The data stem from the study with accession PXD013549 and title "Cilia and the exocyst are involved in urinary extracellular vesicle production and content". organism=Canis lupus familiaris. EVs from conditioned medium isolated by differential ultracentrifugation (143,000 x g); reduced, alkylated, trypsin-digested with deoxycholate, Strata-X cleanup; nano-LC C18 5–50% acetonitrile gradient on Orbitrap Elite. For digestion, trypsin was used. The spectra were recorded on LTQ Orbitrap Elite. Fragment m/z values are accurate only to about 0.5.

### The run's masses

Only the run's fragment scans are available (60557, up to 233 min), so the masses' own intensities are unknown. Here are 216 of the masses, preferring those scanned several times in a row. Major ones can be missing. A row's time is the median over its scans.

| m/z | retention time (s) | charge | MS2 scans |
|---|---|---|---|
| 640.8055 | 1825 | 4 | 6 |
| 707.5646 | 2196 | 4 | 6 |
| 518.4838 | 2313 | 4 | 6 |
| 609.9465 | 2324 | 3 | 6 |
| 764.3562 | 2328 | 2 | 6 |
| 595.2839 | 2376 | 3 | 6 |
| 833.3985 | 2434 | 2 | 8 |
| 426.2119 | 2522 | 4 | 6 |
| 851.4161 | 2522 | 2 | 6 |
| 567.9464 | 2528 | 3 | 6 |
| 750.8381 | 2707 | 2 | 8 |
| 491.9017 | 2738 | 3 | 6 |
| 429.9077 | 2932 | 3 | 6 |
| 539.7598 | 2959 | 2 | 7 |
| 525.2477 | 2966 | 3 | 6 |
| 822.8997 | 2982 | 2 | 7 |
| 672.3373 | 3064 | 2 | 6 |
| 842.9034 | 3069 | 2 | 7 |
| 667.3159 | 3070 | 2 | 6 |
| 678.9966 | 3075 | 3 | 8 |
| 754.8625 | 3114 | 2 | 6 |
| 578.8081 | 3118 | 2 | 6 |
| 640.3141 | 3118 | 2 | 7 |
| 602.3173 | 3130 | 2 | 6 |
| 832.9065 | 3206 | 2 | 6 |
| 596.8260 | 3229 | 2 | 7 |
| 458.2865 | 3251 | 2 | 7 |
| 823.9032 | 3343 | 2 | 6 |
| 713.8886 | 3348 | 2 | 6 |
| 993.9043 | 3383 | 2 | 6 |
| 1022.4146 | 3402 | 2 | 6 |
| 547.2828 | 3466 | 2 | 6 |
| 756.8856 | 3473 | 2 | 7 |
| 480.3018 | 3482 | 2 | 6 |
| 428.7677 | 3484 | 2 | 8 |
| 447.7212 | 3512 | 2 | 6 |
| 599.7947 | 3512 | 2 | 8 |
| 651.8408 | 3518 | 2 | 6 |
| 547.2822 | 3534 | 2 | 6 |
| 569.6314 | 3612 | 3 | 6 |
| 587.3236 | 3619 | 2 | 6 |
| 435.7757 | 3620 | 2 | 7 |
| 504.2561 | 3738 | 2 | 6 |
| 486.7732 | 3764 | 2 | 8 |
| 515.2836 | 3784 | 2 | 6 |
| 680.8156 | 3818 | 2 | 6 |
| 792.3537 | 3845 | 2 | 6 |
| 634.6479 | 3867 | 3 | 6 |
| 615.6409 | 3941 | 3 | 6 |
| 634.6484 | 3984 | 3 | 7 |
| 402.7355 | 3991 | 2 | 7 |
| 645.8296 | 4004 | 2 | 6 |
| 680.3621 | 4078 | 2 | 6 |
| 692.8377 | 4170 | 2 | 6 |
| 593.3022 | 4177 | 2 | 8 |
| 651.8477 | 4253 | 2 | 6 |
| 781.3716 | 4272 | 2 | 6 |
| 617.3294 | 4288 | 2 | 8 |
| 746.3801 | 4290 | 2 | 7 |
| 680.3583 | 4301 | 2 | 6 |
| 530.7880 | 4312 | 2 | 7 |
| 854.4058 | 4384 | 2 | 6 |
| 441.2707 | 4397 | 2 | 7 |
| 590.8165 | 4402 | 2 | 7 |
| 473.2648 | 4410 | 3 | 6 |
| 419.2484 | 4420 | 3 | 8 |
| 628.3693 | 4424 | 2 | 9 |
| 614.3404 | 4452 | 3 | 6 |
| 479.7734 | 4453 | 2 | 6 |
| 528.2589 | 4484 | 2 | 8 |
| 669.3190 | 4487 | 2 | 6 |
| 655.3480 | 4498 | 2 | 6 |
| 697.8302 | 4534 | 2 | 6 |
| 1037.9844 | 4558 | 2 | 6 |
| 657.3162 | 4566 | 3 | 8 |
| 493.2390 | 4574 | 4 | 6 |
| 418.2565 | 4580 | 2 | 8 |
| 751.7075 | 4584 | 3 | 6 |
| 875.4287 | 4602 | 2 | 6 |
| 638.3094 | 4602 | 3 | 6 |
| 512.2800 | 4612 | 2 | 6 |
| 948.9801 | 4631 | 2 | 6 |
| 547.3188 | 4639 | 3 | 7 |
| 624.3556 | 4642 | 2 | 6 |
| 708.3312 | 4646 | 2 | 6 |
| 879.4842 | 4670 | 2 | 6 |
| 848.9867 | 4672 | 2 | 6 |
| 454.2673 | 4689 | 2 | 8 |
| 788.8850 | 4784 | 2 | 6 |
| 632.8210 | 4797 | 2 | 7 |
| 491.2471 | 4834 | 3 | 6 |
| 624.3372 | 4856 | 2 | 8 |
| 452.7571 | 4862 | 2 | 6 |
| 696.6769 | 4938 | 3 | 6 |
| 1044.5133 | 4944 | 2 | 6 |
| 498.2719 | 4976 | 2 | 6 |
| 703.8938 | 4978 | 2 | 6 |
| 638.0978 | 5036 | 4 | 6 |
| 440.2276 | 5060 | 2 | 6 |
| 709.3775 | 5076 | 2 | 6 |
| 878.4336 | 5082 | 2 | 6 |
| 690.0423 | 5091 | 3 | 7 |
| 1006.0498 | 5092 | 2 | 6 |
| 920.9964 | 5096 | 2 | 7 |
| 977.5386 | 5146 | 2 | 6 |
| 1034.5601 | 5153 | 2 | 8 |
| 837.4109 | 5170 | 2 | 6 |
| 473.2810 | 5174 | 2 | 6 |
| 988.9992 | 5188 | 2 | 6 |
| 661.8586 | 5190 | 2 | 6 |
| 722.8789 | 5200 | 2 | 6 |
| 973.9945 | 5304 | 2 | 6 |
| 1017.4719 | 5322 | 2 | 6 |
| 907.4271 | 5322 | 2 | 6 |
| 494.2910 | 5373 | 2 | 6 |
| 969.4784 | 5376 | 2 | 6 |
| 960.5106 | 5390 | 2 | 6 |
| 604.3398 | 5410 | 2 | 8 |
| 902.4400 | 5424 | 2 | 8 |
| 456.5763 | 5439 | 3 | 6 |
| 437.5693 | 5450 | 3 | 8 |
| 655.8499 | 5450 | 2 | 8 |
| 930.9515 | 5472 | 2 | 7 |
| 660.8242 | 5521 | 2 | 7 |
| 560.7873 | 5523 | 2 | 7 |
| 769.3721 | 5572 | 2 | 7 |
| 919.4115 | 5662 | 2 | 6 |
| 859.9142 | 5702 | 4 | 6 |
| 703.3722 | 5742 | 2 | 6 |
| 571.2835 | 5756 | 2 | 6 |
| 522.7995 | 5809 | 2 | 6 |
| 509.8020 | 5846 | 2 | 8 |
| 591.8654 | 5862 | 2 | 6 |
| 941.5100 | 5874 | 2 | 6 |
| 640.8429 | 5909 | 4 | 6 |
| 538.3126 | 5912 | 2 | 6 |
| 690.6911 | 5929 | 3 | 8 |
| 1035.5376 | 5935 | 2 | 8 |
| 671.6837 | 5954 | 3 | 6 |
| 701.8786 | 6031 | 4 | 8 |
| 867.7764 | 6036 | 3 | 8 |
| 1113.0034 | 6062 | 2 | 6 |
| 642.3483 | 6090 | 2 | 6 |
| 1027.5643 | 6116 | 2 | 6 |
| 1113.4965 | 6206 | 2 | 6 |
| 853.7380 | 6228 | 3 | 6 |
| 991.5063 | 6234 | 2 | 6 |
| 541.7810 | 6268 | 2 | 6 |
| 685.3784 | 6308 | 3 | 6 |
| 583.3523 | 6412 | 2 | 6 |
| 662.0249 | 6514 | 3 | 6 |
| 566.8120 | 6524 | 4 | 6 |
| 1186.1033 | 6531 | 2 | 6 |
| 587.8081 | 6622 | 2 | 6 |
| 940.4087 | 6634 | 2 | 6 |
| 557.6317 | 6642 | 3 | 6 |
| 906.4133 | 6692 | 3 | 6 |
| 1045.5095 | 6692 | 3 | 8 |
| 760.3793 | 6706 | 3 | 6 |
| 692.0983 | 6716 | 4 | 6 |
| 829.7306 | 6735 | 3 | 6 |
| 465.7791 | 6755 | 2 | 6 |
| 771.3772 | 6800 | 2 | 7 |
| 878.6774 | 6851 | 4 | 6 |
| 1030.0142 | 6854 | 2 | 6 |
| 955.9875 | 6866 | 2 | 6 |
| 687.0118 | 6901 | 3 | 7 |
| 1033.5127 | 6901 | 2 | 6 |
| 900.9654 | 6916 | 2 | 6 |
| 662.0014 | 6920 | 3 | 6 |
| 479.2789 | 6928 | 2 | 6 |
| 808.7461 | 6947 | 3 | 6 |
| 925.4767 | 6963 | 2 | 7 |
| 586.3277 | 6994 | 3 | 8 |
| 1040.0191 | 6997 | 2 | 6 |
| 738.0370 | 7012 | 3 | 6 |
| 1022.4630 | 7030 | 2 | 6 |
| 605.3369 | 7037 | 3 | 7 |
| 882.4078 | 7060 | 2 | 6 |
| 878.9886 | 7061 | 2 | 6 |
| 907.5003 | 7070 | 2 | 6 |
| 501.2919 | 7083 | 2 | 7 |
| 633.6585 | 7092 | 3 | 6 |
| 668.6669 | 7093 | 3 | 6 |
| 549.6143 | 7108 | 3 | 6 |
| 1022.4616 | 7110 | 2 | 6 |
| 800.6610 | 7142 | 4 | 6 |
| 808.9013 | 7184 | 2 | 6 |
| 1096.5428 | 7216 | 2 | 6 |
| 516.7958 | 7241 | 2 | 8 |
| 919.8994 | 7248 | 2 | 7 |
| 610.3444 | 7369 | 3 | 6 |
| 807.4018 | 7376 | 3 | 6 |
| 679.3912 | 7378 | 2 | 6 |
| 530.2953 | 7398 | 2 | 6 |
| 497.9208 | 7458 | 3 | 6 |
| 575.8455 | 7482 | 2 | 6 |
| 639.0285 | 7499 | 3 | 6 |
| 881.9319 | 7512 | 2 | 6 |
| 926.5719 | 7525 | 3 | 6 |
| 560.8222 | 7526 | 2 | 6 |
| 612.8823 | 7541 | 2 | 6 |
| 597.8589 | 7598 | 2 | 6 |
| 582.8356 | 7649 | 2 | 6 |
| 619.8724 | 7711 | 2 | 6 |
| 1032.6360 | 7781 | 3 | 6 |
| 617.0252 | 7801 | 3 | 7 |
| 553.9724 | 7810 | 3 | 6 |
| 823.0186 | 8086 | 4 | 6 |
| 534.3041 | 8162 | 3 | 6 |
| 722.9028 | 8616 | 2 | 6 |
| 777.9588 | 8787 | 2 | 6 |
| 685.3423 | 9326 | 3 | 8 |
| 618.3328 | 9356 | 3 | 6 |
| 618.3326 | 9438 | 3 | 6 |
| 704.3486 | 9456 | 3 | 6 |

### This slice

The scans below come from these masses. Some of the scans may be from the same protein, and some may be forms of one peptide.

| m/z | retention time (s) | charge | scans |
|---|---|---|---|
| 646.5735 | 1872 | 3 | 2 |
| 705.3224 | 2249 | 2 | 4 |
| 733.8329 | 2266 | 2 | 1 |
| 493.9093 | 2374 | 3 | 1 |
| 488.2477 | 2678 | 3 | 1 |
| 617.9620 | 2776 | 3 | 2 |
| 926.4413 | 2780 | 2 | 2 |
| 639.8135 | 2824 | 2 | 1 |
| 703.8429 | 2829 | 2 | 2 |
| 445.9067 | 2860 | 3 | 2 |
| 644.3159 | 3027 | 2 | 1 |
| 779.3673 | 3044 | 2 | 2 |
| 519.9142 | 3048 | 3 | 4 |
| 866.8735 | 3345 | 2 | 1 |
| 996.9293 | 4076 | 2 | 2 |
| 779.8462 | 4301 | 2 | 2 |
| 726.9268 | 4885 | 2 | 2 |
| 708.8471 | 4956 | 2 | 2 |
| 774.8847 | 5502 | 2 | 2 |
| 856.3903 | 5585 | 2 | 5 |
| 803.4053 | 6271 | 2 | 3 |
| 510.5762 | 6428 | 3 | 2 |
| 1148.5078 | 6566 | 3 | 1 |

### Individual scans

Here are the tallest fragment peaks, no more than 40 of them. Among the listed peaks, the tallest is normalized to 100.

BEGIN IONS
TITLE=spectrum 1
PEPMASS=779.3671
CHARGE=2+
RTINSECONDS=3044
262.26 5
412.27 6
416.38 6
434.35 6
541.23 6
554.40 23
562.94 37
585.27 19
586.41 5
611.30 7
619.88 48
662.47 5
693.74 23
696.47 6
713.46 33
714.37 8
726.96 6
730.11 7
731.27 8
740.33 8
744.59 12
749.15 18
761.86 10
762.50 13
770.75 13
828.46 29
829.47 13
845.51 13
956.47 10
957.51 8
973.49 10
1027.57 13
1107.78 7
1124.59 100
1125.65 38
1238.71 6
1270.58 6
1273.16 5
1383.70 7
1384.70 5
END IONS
Hits:
  ATFNPAQDQC[Carbamidomethyl]HIR - very strong, 99%
Protein: Podocalyxin (PODXL, Q52S86)
Annotated peaks:
y(9) 1124.59
y(10)++ 619.88
y(9) 13C 1125.65
y(9)++ 562.94
y(5) 713.46
y(6) 828.46
y(11)++ 693.74
y(4) 585.27
b(8) 845.51
prec-H2O++ 770.75
y(6) 13C 829.47
y(8) 1027.57
b(9) 973.49
y(7) 956.47
y(5) 13C 714.37
y(7) 13C 957.51
b(12) 1383.70
b(4) 434.35
y(5)-NH3 696.47
y(10) 1238.71
b(4)-H2O 416.38
b(11) 1270.58
y(4) 13C 586.41
b(12) 13C 1384.70

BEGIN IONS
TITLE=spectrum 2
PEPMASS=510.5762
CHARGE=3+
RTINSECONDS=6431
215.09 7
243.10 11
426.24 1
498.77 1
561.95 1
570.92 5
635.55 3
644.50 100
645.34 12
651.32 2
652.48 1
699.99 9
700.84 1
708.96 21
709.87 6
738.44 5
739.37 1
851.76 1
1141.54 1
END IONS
Hits:
  IEFEC[Carbamidomethyl]LSGFYHK - very strong, 99%
Protein: Sushi domain-containing protein (A0A8C0NTR5)
Annotated peaks:
y(10)++ 644.50
y(11)++ 708.96
b(2) 243.10
y(11)-H2O++ 699.99
a(2) 215.09
y(6) 738.44
y(9)++ 570.92
y(10)-H2O++ 635.55
y(5) 651.32
y(6) 13C 739.37

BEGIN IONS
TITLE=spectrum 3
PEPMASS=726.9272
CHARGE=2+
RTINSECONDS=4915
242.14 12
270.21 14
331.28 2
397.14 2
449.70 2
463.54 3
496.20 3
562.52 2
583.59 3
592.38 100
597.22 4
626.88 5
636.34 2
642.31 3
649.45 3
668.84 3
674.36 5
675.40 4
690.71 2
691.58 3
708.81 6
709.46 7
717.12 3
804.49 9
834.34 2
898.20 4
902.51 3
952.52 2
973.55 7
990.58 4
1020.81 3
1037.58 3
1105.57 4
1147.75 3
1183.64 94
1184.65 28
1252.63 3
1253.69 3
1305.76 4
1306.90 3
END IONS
Hits:
  [Carbamidomethyl]-LVPIQDTQAVAIK - moderate, 80%
Protein: Podocalyxin (PODXL, Q52S86), if the peptide is right
Annotated peaks:
y(11)++ 592.38
y(11) 1183.64
y(11) 13C 1184.65
b(2) 270.21
a(2) or y(2)-H2O 242.14
y(9) 973.55
b(10)-NH3 1105.57
y(3) 331.28
b(8) 952.52

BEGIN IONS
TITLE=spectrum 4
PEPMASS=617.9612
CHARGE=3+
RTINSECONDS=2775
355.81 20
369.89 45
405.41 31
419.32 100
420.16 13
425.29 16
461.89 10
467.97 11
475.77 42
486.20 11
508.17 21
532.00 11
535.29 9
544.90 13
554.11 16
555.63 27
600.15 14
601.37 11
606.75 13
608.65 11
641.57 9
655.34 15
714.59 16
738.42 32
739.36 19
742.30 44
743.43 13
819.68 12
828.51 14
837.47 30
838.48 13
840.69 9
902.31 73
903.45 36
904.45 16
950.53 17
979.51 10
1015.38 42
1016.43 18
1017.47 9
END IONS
Hits:
  ITRDDHVIC[Carbamidomethyl]STEYSR - very strong, 99%
Protein: Laminin subunit alpha-5 (LAMA5, A0A8C0TLC0)
Annotated peaks:
b(7)++ 419.32
y(7) 902.31
b(6)++ 369.89
y(6) 742.30
b(8)++ 475.77
y(8) 1015.38
y(7) 13C 903.45
b(6) 738.42
b(7) 837.47
y(8)++ 508.17
b(6) 13C 739.36
y(8) 13C 1016.43
b(8) 950.53
b(12)++ 714.59
y(3) 425.29
y(5) 655.34
y(6) 13C 743.43
b(7) 13C 838.48
y(13)++ 819.68
b(4) 486.20

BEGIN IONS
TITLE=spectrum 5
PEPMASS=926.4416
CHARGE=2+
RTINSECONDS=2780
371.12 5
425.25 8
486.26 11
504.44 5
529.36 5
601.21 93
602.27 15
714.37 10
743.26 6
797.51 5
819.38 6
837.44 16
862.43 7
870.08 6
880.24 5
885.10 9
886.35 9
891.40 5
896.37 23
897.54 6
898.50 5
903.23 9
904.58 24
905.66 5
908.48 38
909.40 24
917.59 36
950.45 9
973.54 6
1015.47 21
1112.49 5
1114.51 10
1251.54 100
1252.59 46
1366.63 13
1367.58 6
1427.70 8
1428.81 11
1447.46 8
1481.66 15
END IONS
The same neutral mass as scan 4, at another charge and at about the same time. The peaks in common include scan 4's b(4), b(7), b(8), b(12)++, y(3) and y(8).
Hits:
  ITRDDHVIC[Carbamidomethyl]STEYSR - very strong, 99%
Protein: Laminin subunit alpha-5 (LAMA5, A0A8C0TLC0)
Annotated peaks:
y(10) 1251.54
b(5) 601.21
y(10) 13C 1252.59
prec-H2O++ 917.59
y(8) 1015.47
b(7) 837.44
y(12) 1481.66
b(5) 13C 602.27
y(11) 1366.63
b(4) 486.26
b(12)++ 714.37
y(9) 1114.51
b(8) 950.45
y(3) 425.25
b(12) 1427.70
y(14)++ 870.08
y(11) 13C 1367.58
b(3) 371.12

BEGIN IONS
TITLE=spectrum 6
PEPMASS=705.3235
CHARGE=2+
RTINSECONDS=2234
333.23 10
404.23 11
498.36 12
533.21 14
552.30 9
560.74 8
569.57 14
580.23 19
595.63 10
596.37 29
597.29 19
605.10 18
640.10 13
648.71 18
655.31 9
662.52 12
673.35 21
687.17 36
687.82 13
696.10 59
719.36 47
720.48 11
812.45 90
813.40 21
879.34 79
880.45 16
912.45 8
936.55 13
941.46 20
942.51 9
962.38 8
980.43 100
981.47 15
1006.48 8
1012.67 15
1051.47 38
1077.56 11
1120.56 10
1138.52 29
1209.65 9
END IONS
Hits:
  ISASATC[Carbamidomethyl]GEEASAR - very strong, 99%
Protein: Laminin subunit alpha-5 (LAMA5, A0A8C0TLC0)
Annotated peaks:
y(9) 980.43
y(8) 879.34
prec-H2O++ 696.10
y(7) 719.36
y(10) 1051.47
y(11) 1138.52
b(7)-H2O 673.35
y(13)++ 648.71
y(8) 13C 880.45
y(9) 13C 981.47
y(5) 533.21
y(7) 13C 720.48
b(11) 1077.56
y(4) 404.23
y(3) 333.23
y(12) 1209.65
y(9)-H2O 962.38
b(10) 1006.48

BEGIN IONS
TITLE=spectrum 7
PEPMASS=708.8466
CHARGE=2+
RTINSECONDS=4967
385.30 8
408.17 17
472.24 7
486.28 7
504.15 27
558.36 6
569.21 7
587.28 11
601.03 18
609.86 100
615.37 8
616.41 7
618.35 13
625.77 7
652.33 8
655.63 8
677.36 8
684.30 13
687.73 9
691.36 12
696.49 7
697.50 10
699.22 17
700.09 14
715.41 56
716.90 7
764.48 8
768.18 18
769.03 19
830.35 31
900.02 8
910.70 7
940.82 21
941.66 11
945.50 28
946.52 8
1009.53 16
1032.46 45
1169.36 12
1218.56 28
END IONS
Hits:
  VVWSDDPPLC[Carbamidomethyl]TK - very strong, 99%
Protein: Sushi domain-containing protein (A0A8C0NTR5)
Annotated peaks:
y(10)++ 609.86
y(6) 715.41
y(9) 1032.46
y(7) 830.35
y(10) 1218.56
y(8) 945.50
y(3) 408.17
b(9) 1009.53
y(5) 618.35
b(6)-H2O 684.30
b(5) 587.28
y(8) 13C 946.52
b(3) 385.30
b(4) 472.24
b(5)-H2O 569.21

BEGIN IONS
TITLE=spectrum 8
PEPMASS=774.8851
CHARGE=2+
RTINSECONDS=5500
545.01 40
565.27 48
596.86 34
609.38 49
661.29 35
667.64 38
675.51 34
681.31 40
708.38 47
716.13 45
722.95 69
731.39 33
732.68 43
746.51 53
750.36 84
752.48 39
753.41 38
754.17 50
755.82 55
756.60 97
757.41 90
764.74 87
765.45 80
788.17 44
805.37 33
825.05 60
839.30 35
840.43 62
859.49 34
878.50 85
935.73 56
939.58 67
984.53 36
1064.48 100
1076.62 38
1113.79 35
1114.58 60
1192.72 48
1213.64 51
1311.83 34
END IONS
Hits:
  NLEQWQGQYGGLR - very strong, 99%
Protein: Laminin subunit alpha-5 (LAMA5, A0A8C0TLC0)
Annotated peaks:
y(9) 1064.48
y(8) 878.50
y(7) 750.36
y(5) 565.27
y(10) 1192.72
y(11)++ 661.29
y(10)++ 596.86

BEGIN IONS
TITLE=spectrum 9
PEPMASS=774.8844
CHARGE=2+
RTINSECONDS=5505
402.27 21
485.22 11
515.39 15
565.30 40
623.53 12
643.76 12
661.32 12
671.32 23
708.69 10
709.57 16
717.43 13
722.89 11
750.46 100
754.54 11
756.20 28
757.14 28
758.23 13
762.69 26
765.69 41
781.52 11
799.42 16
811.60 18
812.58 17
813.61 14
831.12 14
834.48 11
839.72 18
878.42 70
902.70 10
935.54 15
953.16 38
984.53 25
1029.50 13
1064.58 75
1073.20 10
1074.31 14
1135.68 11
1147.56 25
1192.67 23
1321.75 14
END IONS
The same precursor as scan 8 and at about the same time. Shared peaks include that scan's y(5), y(7), y(8), y(9), y(10) and y(11)++.
Hits:
  NLEQWQGQYGGLR - very strong, 99%
Protein: Laminin subunit alpha-5 (LAMA5, A0A8C0TLC0)
Annotated peaks:
y(7) 750.46
y(9) 1064.58
y(8) 878.42
prec-H2O++ 765.69
y(5) 565.30
b(9) 1147.56
b(8) 984.53
b(5) 671.32
y(10) 1192.67
y(4) 402.27
b(6) 799.42
y(11) 1321.75
y(11)++ 661.32
b(4) 485.22

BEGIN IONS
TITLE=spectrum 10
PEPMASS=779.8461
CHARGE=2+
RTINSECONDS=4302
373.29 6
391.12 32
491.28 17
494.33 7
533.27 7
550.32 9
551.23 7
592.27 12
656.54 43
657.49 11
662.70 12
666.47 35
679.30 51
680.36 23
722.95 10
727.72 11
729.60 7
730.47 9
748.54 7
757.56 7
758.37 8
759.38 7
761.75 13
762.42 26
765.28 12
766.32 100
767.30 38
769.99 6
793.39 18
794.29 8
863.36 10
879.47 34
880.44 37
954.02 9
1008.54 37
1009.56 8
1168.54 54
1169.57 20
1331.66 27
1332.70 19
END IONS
Hits:
  NLYC[Carbamidomethyl]EISSTDSNR - very strong, 99%
Protein: Sushi domain-containing protein (A0A8C0NTR5)
Annotated peaks:
y(7) 766.32
y(10) 1168.54
y(6) 679.30
y(7) 13C 767.30
b(7) 880.44
y(9) 1008.54
y(11)++ 666.47
y(8) 879.47
b(3) 391.12
y(11) 1331.66
b(5) 680.36
y(10) 13C 1169.57
y(11) 13C 1332.70
b(6) 793.39
y(4) 491.28
y(5) 592.27
b(7)-NH3 863.36
y(12)++ 722.95
y(9) 13C 1009.56
b(6) 13C 794.29
y(7)-H2O 748.54
b(4) 551.23
b(4)-H2O 533.27
b(3)-H2O 373.29

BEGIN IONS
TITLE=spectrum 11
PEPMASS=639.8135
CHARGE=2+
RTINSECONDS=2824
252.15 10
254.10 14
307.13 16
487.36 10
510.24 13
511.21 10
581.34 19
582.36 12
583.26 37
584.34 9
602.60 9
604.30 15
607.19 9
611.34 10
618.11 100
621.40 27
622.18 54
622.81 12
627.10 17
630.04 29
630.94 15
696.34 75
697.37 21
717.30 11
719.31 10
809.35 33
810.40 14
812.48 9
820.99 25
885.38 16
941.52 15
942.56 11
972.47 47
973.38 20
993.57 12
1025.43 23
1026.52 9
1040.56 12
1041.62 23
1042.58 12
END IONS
Hits:
  PRPTEDLYC[Carbamidomethyl]K - very strong, 99%
Protein: Laminin subunit alpha-5 (LAMA5, A0A8C0TLC0)
Annotated peaks:
b(6) 696.34
b(8) 972.47
y(4) 583.26
b(7) 809.35
y(8) 1025.43
b(6) 13C 697.37
b(8) 13C 973.38
b(5) 581.34
y(2) 307.13
b(7) 13C 810.40
b(2) 254.10
y(8) 13C 1026.52
y(4) 13C 584.34

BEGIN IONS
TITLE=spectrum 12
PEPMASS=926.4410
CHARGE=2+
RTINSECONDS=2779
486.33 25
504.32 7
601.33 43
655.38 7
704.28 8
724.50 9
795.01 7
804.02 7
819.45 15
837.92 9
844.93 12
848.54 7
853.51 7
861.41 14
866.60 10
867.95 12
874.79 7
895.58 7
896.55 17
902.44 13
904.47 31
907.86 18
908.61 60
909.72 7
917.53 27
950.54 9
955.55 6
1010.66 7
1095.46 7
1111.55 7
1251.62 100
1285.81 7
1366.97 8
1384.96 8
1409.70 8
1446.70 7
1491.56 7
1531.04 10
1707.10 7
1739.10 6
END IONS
Same precursor as scan 5 and at about the same time. Recurring here: that scan's b(4), b(5), b(8) and y(10).
Hits:
  ITRDDHVIC[Carbamidomethyl]STEYSR - very strong, 99%
Protein: Laminin subunit alpha-5 (LAMA5, A0A8C0TLC0)
Annotated peaks:
y(10) 1251.62
b(5) 601.33
prec-H2O++ 917.53
b(4) 486.33
b(7)-H2O or y(13)++ 819.45
y(7) 902.44
b(8) 950.54
b(12)-H2O 1409.70
y(5) 655.38

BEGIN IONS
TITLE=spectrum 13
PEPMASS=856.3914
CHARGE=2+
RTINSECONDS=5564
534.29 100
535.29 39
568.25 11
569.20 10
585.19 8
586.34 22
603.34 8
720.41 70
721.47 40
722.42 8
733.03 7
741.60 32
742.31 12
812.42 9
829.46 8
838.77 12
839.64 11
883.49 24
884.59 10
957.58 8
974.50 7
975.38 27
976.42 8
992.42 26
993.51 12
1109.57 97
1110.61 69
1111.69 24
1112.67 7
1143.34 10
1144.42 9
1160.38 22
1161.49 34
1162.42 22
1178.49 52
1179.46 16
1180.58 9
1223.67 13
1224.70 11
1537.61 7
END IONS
Hits:
  TESGNNPEYWPVYR - very strong, 99%
Protein: CD82 antigen (CD82, A0A8C0PDY6)
Annotated peaks:
y(4) 534.29
y(8) 1109.57
y(5) 720.41
y(8) 13C 1110.61
b(10) 1178.49
y(5) 13C 721.47
y(4) 13C 535.29
b(10)-NH3 1161.49
y(12)++ 741.60
b(9)-NH3 975.38
b(9) 992.42
y(6) 883.49
b(10)-NH3 13C 1162.42
b(6)-NH3 586.34
b(10) 13C 1179.46
y(9) 1223.67
b(9) 13C 993.51
y(9) 13C 1224.70
y(6) 13C 884.59
b(8)-NH3 812.42
b(6)-H2O 585.19
b(6) 603.34
b(8) 829.46
b(9)-NH3 13C 976.42
b(9)-H2O 974.50
b(13) 1537.61

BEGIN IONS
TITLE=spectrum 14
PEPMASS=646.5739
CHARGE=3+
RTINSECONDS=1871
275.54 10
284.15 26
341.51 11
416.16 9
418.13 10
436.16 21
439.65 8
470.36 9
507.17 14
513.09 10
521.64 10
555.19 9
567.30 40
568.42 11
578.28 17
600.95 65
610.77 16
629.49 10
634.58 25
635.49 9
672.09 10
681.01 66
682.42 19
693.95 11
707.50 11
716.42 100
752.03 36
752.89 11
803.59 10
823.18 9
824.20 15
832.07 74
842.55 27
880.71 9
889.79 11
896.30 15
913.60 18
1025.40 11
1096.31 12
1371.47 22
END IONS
Hits:
  C[Carbamidomethyl]DC[Carbamidomethyl]AAC[Carbamidomethyl]GTEAC[Carbamidomethyl]DPHTGR - very strong, 99%
Protein: Laminin subunit alpha-5 (LAMA5, A0A8C0TLC0)
Annotated peaks:
y(13)++ 716.42
y(15)++ 832.07
y(12)++ 681.01
y(11)++ 600.95
y(5) 567.30
y(14)++ 752.03
y(7) 842.55
y(5)++ 284.15
b(12) 1371.47
b(3) 436.16
y(6) 682.42
y(8) 913.60
b(5) 578.28
b(8) 896.30
b(4) 507.17
b(10) 1096.31
b(9) 1025.40
y(13)-H2O++ 707.50
y(16)++ 889.79
y(5) 13C 568.42
b(14)++ 803.59
y(9)++ 521.64
b(3)-H2O 418.13
y(4) 470.36
y(15)+++ 555.19
b(8)-H2O++ 439.65

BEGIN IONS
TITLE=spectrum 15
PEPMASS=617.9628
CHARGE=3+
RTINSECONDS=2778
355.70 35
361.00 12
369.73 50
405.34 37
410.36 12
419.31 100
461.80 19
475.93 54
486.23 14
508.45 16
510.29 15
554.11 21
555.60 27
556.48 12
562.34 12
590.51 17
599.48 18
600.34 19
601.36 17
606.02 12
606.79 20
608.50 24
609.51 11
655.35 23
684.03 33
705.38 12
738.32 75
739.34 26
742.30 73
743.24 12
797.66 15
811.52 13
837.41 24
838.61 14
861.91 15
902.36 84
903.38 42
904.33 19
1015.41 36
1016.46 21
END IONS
The same neutral mass as scan 12, at another charge and at about the same time. The peaks in common include that scan's b(4), y(5) and y(7).
Hits:
  ITRDDHVIC[Carbamidomethyl]STEYSR - very strong, 99%
Protein: Laminin subunit alpha-5 (LAMA5, A0A8C0TLC0)
Annotated peaks:
b(7)++ 419.31
y(7) 902.36
b(6) 738.32
y(6) 742.30
b(8)++ 475.93
b(6)++ 369.73
y(7) 13C 903.38
y(8) 1015.41
y(11)++ 684.03
b(6) 13C 739.34
b(7) 837.41
y(5) 655.35
y(8) 13C 1016.46
b(10)++ 599.48
b(10)-H2O++ 590.51
y(8)++ 508.45
b(4) 486.23
y(6) 13C 743.24
b(7)-H2O++ 410.36
b(12)-H2O++ 705.38

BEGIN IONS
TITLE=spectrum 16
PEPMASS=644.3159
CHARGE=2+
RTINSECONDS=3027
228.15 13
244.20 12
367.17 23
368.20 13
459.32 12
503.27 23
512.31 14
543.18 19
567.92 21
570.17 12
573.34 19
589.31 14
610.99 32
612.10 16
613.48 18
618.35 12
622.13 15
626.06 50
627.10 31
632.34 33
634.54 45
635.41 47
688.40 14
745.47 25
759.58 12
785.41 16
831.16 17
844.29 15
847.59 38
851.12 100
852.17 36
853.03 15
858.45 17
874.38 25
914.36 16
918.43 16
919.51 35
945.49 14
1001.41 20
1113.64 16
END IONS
Hits:
  AAAEAELEEAQR - very strong, 99%
Protein: Laminin subunit alpha-5 (LAMA5, A0A8C0TLC0)
Annotated peaks:
prec-H2O++ 635.41
y(5) 632.34
y(7) 874.38
y(6) 745.47
y(4) 503.27
y(10)++ 573.34
b(6) 543.18
b(11) 1113.64
b(8) 785.41
b(9) 914.36
y(8) 945.49

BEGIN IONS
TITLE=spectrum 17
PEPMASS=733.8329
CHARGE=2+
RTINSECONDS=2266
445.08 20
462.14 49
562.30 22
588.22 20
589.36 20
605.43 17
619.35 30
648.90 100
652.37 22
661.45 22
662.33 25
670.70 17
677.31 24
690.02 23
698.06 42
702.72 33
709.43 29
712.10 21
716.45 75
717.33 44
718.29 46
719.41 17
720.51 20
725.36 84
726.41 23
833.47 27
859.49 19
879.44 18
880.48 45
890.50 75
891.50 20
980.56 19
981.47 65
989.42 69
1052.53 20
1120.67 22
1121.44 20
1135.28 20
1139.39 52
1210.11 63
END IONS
Hits:
  [Carbamidomethyl]-ISASATC[Carbamidomethyl]GEEASAR - very weak, 35%
Protein: Laminin subunit alpha-5 (LAMA5, A0A8C0TLC0), if the peptide is right
Annotated peaks:
y(13)++ 648.90
y(6) 662.33
b(6) 588.22
y(9) 980.56
y(8) 879.44
y(12)++ 605.43

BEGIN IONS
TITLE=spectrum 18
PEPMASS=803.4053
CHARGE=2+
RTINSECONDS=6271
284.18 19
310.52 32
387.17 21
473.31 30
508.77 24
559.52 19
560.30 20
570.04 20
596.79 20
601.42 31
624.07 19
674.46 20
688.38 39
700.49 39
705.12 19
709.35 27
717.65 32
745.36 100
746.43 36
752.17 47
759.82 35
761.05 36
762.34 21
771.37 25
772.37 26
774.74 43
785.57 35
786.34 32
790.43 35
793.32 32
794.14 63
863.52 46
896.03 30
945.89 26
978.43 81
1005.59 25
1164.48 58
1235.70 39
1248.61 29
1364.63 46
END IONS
Hits:
  LQEAWDYVQAQVR - very strong, 99%
Protein: CD82 antigen (CD82, A0A8C0PDY6)
Annotated peaks:
y(8) 978.43
prec-H2O++ 794.14
y(9) 1164.48
y(11) 1364.63
y(7) 863.52
y(10) 1235.70
y(6) 700.49
y(5) 601.42
y(4) 473.31
b(8) 1005.59

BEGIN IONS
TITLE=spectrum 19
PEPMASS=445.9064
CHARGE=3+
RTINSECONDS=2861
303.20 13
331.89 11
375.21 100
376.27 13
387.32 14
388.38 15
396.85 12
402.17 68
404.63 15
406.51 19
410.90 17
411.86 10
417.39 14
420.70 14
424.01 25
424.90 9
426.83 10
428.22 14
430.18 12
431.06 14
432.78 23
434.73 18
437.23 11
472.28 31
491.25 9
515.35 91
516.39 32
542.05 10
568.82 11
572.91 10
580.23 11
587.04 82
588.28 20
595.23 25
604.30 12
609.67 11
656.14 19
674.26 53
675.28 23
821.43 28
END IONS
Hits:
  READDSFLVRK - very strong, 99%
Protein: CD82 antigen (CD82, A0A8C0PDY6)
Annotated peaks:
y(6)++ 375.21
y(4) 515.35
y(3) 402.17
b(6) 674.26
y(4) 13C 516.39
b(4) 472.28
b(7) 821.43
b(10)++ 595.23
b(6) 13C 675.28
y(7)++ 432.78
y(2) 303.20
y(5)++ 331.89

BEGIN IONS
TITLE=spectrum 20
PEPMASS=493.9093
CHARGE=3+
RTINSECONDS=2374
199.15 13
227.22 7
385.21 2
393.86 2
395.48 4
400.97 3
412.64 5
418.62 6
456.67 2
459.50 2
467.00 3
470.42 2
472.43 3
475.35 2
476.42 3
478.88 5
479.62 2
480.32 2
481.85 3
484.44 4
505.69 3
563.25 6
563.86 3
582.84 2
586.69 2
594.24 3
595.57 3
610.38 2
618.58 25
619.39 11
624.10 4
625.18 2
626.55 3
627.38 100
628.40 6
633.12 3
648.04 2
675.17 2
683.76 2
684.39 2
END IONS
Hits:
  LIQDYKDGQEDR - very strong, 99%
Protein: CD82 antigen (CD82, A0A8C0PDY6)
Annotated peaks:
y(10)++ 627.38
y(10)-H2O++ or y(10)-NH3++ 618.58
a(2) 199.15
b(2) 227.22
y(9)++ 563.25
y(8)++ 505.69

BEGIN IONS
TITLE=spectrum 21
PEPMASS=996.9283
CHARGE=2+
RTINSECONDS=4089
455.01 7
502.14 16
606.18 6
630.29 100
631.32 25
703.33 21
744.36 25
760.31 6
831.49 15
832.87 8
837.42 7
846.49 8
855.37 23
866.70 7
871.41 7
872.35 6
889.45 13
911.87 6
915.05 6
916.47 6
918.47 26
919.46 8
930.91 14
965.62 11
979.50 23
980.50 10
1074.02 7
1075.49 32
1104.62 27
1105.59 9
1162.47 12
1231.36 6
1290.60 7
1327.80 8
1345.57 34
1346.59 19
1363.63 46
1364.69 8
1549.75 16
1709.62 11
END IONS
Hits:
  [Carbamidomethyl]-LIC[Carbamidomethyl]SGDGEWSSNPPEC[Carbamidomethyl]K - strong, 90%
Protein: Sushi domain-containing protein (A0A8C0NTR5)
Annotated peaks:
y(5) 630.29
b(12) 1363.63
b(12)-H2O 1345.57
b(9) 1075.49
y(9) 1104.62
y(8) 918.47
y(5) 13C 631.32
y(6) 744.36
y(15)++ 855.37
b(6) 703.33
y(14) 1549.75
y(7) 831.49
b(8) 889.45
b(10) 1162.47
y(15) 1709.62
y(9) 13C 1105.59
y(15)-H2O++ 846.49
y(8) 13C 919.46
b(12) 13C 1364.69
b(8)-H2O 871.41
y(11) 1290.60
y(16)++ 911.87
b(7) 760.31

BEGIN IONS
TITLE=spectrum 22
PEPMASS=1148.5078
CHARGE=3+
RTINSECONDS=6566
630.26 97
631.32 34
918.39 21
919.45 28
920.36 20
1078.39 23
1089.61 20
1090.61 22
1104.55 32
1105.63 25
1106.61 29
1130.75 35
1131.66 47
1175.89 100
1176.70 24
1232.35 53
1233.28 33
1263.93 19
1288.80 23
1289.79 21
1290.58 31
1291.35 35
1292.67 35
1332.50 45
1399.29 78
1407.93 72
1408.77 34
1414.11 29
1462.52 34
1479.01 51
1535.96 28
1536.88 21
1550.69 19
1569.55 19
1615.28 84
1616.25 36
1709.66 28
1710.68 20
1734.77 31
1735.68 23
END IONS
Compared with scan 21, the neutral mass is about 1450.66 Da heavier. Recurring here: scan 21's y(5), y(8), y(9), y(11) and y(15).
Hits:
  SQGTDEYSLIGDNKLIC[Carbamidomethyl]SGDGEWSSNPPEC[Carbamidomethyl]K - very strong, 99%
Protein: Sushi domain-containing protein (A0A8C0NTR5)
Annotated peaks:
y(21)++ 1175.89
y(5) 630.26
b(26)++ 1407.93
y(22)++ 1232.35
y(24)++ 1332.50
y(13) 1462.52
y(5) 13C 631.32
y(9) 1104.55
y(11) 1290.58
b(16) 1734.77
y(25)++ 1414.11
y(27)++ 1535.96
y(15) 1709.66
y(9) 13C 1105.63
b(16) 13C 1735.68
y(23)++ 1288.80
y(8) 918.39
y(15) 13C 1710.68
y(19)++ 1089.61
b(23)++ 1263.93
b(29)++ 1569.55

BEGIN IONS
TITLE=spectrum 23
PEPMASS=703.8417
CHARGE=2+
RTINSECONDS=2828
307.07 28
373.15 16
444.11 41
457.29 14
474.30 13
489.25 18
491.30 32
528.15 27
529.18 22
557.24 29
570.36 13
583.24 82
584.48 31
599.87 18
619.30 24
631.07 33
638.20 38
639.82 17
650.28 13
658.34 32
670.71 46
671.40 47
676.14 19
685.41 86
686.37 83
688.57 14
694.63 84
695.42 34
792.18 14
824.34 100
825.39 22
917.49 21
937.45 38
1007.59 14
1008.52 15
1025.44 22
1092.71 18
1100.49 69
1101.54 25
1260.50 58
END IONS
Against scan 11, the neutral mass is about 128.06 Da heavier. Recurring here: scan 11's y(2), y(4) and y(8). Moved by the same mass: that scan's b(6) to 824.34 (b(8) here), b(7) to 937.45 (b(9) here), b(8) to 1100.49 (b(10) here).
Hits:
  GAPRPTEDLYC[Carbamidomethyl]K - very strong, 99%
Protein: Laminin subunit alpha-5 (LAMA5, A0A8C0TLC0)
Annotated peaks:
b(8) 824.34
prec-H2O++ 694.63
y(4) 583.24
b(10) 1100.49
b(11) 1260.50
b(9) 937.45
y(2) 307.07
b(10) 13C 1101.54
y(8) 1025.44
b(8) 13C 825.39
y(10)++ 639.82

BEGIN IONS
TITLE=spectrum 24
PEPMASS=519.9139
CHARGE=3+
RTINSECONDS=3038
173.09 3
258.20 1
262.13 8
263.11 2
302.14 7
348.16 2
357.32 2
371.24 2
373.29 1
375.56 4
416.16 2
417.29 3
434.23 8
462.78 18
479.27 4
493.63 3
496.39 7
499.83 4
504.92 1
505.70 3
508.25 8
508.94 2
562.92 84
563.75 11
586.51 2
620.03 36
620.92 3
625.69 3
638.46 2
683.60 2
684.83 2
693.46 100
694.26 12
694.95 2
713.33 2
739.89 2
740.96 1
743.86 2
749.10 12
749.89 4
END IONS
Same neutral mass as scan 1, in a different charge state and at about the same time. The peaks in common include that scan's b(4), y(9)++, y(10)++ and y(11)++.
Hits:
  ATFNPAQDQC[Carbamidomethyl]HIR - strong, 90%
Protein: Podocalyxin (PODXL, Q52S86)
Annotated peaks:
y(11)++ 693.46
y(9)++ 562.92
y(10)++ 620.03
y(11)+++ 462.78
b(4) 434.23
b(2) 173.09
y(12)++ 743.86

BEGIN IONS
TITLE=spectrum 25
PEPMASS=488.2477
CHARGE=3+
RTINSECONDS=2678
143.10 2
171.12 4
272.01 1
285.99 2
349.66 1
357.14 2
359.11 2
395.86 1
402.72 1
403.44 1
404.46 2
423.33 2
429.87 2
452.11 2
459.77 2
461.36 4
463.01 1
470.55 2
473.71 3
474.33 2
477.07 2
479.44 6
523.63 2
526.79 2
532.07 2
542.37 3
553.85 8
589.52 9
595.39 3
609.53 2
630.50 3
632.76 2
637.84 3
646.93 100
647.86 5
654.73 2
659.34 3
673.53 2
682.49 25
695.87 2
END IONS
Hits:
  VADAC[Carbamidomethyl]TFRPAAQR - very strong, 99%
Protein: Laminin subunit alpha-5 (LAMA5, A0A8C0TLC0)
Annotated peaks:
y(11)++ 646.93
y(12)++ 682.49
y(10)++ 589.52
y(9)++ 553.85
b(8)++ 461.36
b(2) 171.12
y(11)-H2O++ 637.84
y(5) 542.37
y(8)++ 473.71
b(3) 285.99

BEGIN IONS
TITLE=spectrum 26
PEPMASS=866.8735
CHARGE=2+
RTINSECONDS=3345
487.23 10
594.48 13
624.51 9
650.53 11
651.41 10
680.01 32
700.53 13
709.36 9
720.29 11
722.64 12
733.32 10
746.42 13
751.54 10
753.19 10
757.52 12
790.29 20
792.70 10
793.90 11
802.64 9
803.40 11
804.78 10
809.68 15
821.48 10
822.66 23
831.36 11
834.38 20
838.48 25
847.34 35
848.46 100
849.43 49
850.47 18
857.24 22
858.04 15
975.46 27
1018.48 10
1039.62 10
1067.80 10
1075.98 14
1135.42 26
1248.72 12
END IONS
Hits:
  GALDQLC[Carbamidomethyl]GAGGTC[Carbamidomethyl]HC[Carbamidomethyl]R - very strong, 99%
Protein: Laminin subunit alpha-5 (LAMA5, A0A8C0TLC0)
Annotated peaks:
y(7) 847.34
y(12)-H2O++ 680.01
y(9) 975.46
y(10) 1135.42
y(15)++ 838.48
y(6) 790.29
y(13)++ 746.42
y(5) 733.32

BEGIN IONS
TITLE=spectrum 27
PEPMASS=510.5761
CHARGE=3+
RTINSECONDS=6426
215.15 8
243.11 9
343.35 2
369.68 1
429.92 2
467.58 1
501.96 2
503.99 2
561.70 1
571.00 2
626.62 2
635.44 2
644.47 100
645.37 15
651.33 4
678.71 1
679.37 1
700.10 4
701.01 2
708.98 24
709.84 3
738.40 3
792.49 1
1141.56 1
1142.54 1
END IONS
Same precursor as scan 2 and at about the same time. The peaks in common include that scan's b(2), y(5), y(6), y(9)++, y(10)++ and y(11)++.
Hits:
  IEFEC[Carbamidomethyl]LSGFYHK - very strong, 99%
Protein: Sushi domain-containing protein (A0A8C0NTR5)
Annotated peaks:
y(10)++ 644.47
y(11)++ 708.98
b(2) 243.11
a(2) 215.15
y(11)-H2O++ 700.10
y(5) 651.33
y(6) 738.40
y(10)+++ 429.92
y(9)++ 571.00
b(6) 792.49

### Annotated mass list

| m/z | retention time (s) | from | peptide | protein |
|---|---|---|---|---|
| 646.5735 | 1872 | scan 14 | C[Carbamidomethyl]DC[Carbamidomethyl]AAC[Carbamidomethyl]GTEAC[Carbamidomethyl]DPHTGR | LAMA5 |
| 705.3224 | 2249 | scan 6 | ISASATC[Carbamidomethyl]GEEASAR | LAMA5 |
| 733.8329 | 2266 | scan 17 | [Carbamidomethyl]-ISASATC[Carbamidomethyl]GEEASAR (only a guess) | LAMA5, if the peptide is right |
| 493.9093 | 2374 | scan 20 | LIQDYKDGQEDR | CD82 |
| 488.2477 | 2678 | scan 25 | VADAC[Carbamidomethyl]TFRPAAQR | LAMA5 |
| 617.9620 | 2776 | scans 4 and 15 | ITRDDHVIC[Carbamidomethyl]STEYSR | LAMA5 |
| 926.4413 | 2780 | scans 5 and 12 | ITRDDHVIC[Carbamidomethyl]STEYSR | LAMA5 |
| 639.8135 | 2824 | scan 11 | PRPTEDLYC[Carbamidomethyl]K | LAMA5 |
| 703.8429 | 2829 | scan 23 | GAPRPTEDLYC[Carbamidomethyl]K | LAMA5 |
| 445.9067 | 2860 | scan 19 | READDSFLVRK | CD82 |
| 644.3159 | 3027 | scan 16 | AAAEAELEEAQR | LAMA5 |
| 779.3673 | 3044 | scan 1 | ATFNPAQDQC[Carbamidomethyl]HIR | PODXL |
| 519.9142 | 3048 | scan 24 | ATFNPAQDQC[Carbamidomethyl]HIR | PODXL |
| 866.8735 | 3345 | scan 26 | GALDQLC[Carbamidomethyl]GAGGTC[Carbamidomethyl]HC[Carbamidomethyl]R | LAMA5 |
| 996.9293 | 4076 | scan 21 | [Carbamidomethyl]-LIC[Carbamidomethyl]SGDGEWSSNPPEC[Carbamidomethyl]K | Sushi domain-containing protein (A0A8C0NTR5) |
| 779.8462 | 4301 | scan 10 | NLYC[Carbamidomethyl]EISSTDSNR | Sushi domain-containing protein (A0A8C0NTR5) |
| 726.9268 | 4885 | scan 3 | [Carbamidomethyl]-LVPIQDTQAVAIK (uncertain) | PODXL, if the peptide is right |
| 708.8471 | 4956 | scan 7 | VVWSDDPPLC[Carbamidomethyl]TK | Sushi domain-containing protein (A0A8C0NTR5) |
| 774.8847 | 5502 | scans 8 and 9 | NLEQWQGQYGGLR | LAMA5 |
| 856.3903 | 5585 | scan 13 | TESGNNPEYWPVYR | CD82 |
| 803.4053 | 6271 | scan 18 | LQEAWDYVQAQVR | CD82 |
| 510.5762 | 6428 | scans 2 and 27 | IEFEC[Carbamidomethyl]LSGFYHK | Sushi domain-containing protein (A0A8C0NTR5) |
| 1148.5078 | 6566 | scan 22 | SQGTDEYSLIGDNKLIC[Carbamidomethyl]SGDGEWSSNPPEC[Carbamidomethyl]K | Sushi domain-containing protein (A0A8C0NTR5) |

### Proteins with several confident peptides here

- Scans 2, 7, 10, 21, 22 and 27: 5 peptides of Sushi domain-containing protein (A0A8C0NTR5). These scans cover residues 431-455, 490-520 and 548-559 of its 709 residues.
- Scans 4, 5, 6, 8, 9, 11, 12, 14, 15, 16, 23, 25 and 26: 9 peptides of Laminin subunit alpha-5 (LAMA5, A0A8C0TLC0). These scans cover residues 63-88, 212-226, 644-659, 1033-1045, 2026-2042, 2339-2350 and 2659-2671 of its 3597 residues. Scan 17 may belong here too.
- Scans 13, 18, 19 and 20: 4 peptides of CD82 antigen (CD82, A0A8C0PDY6). These scans cover residues 427-451, 483-493 and 504-517 of its 571 residues.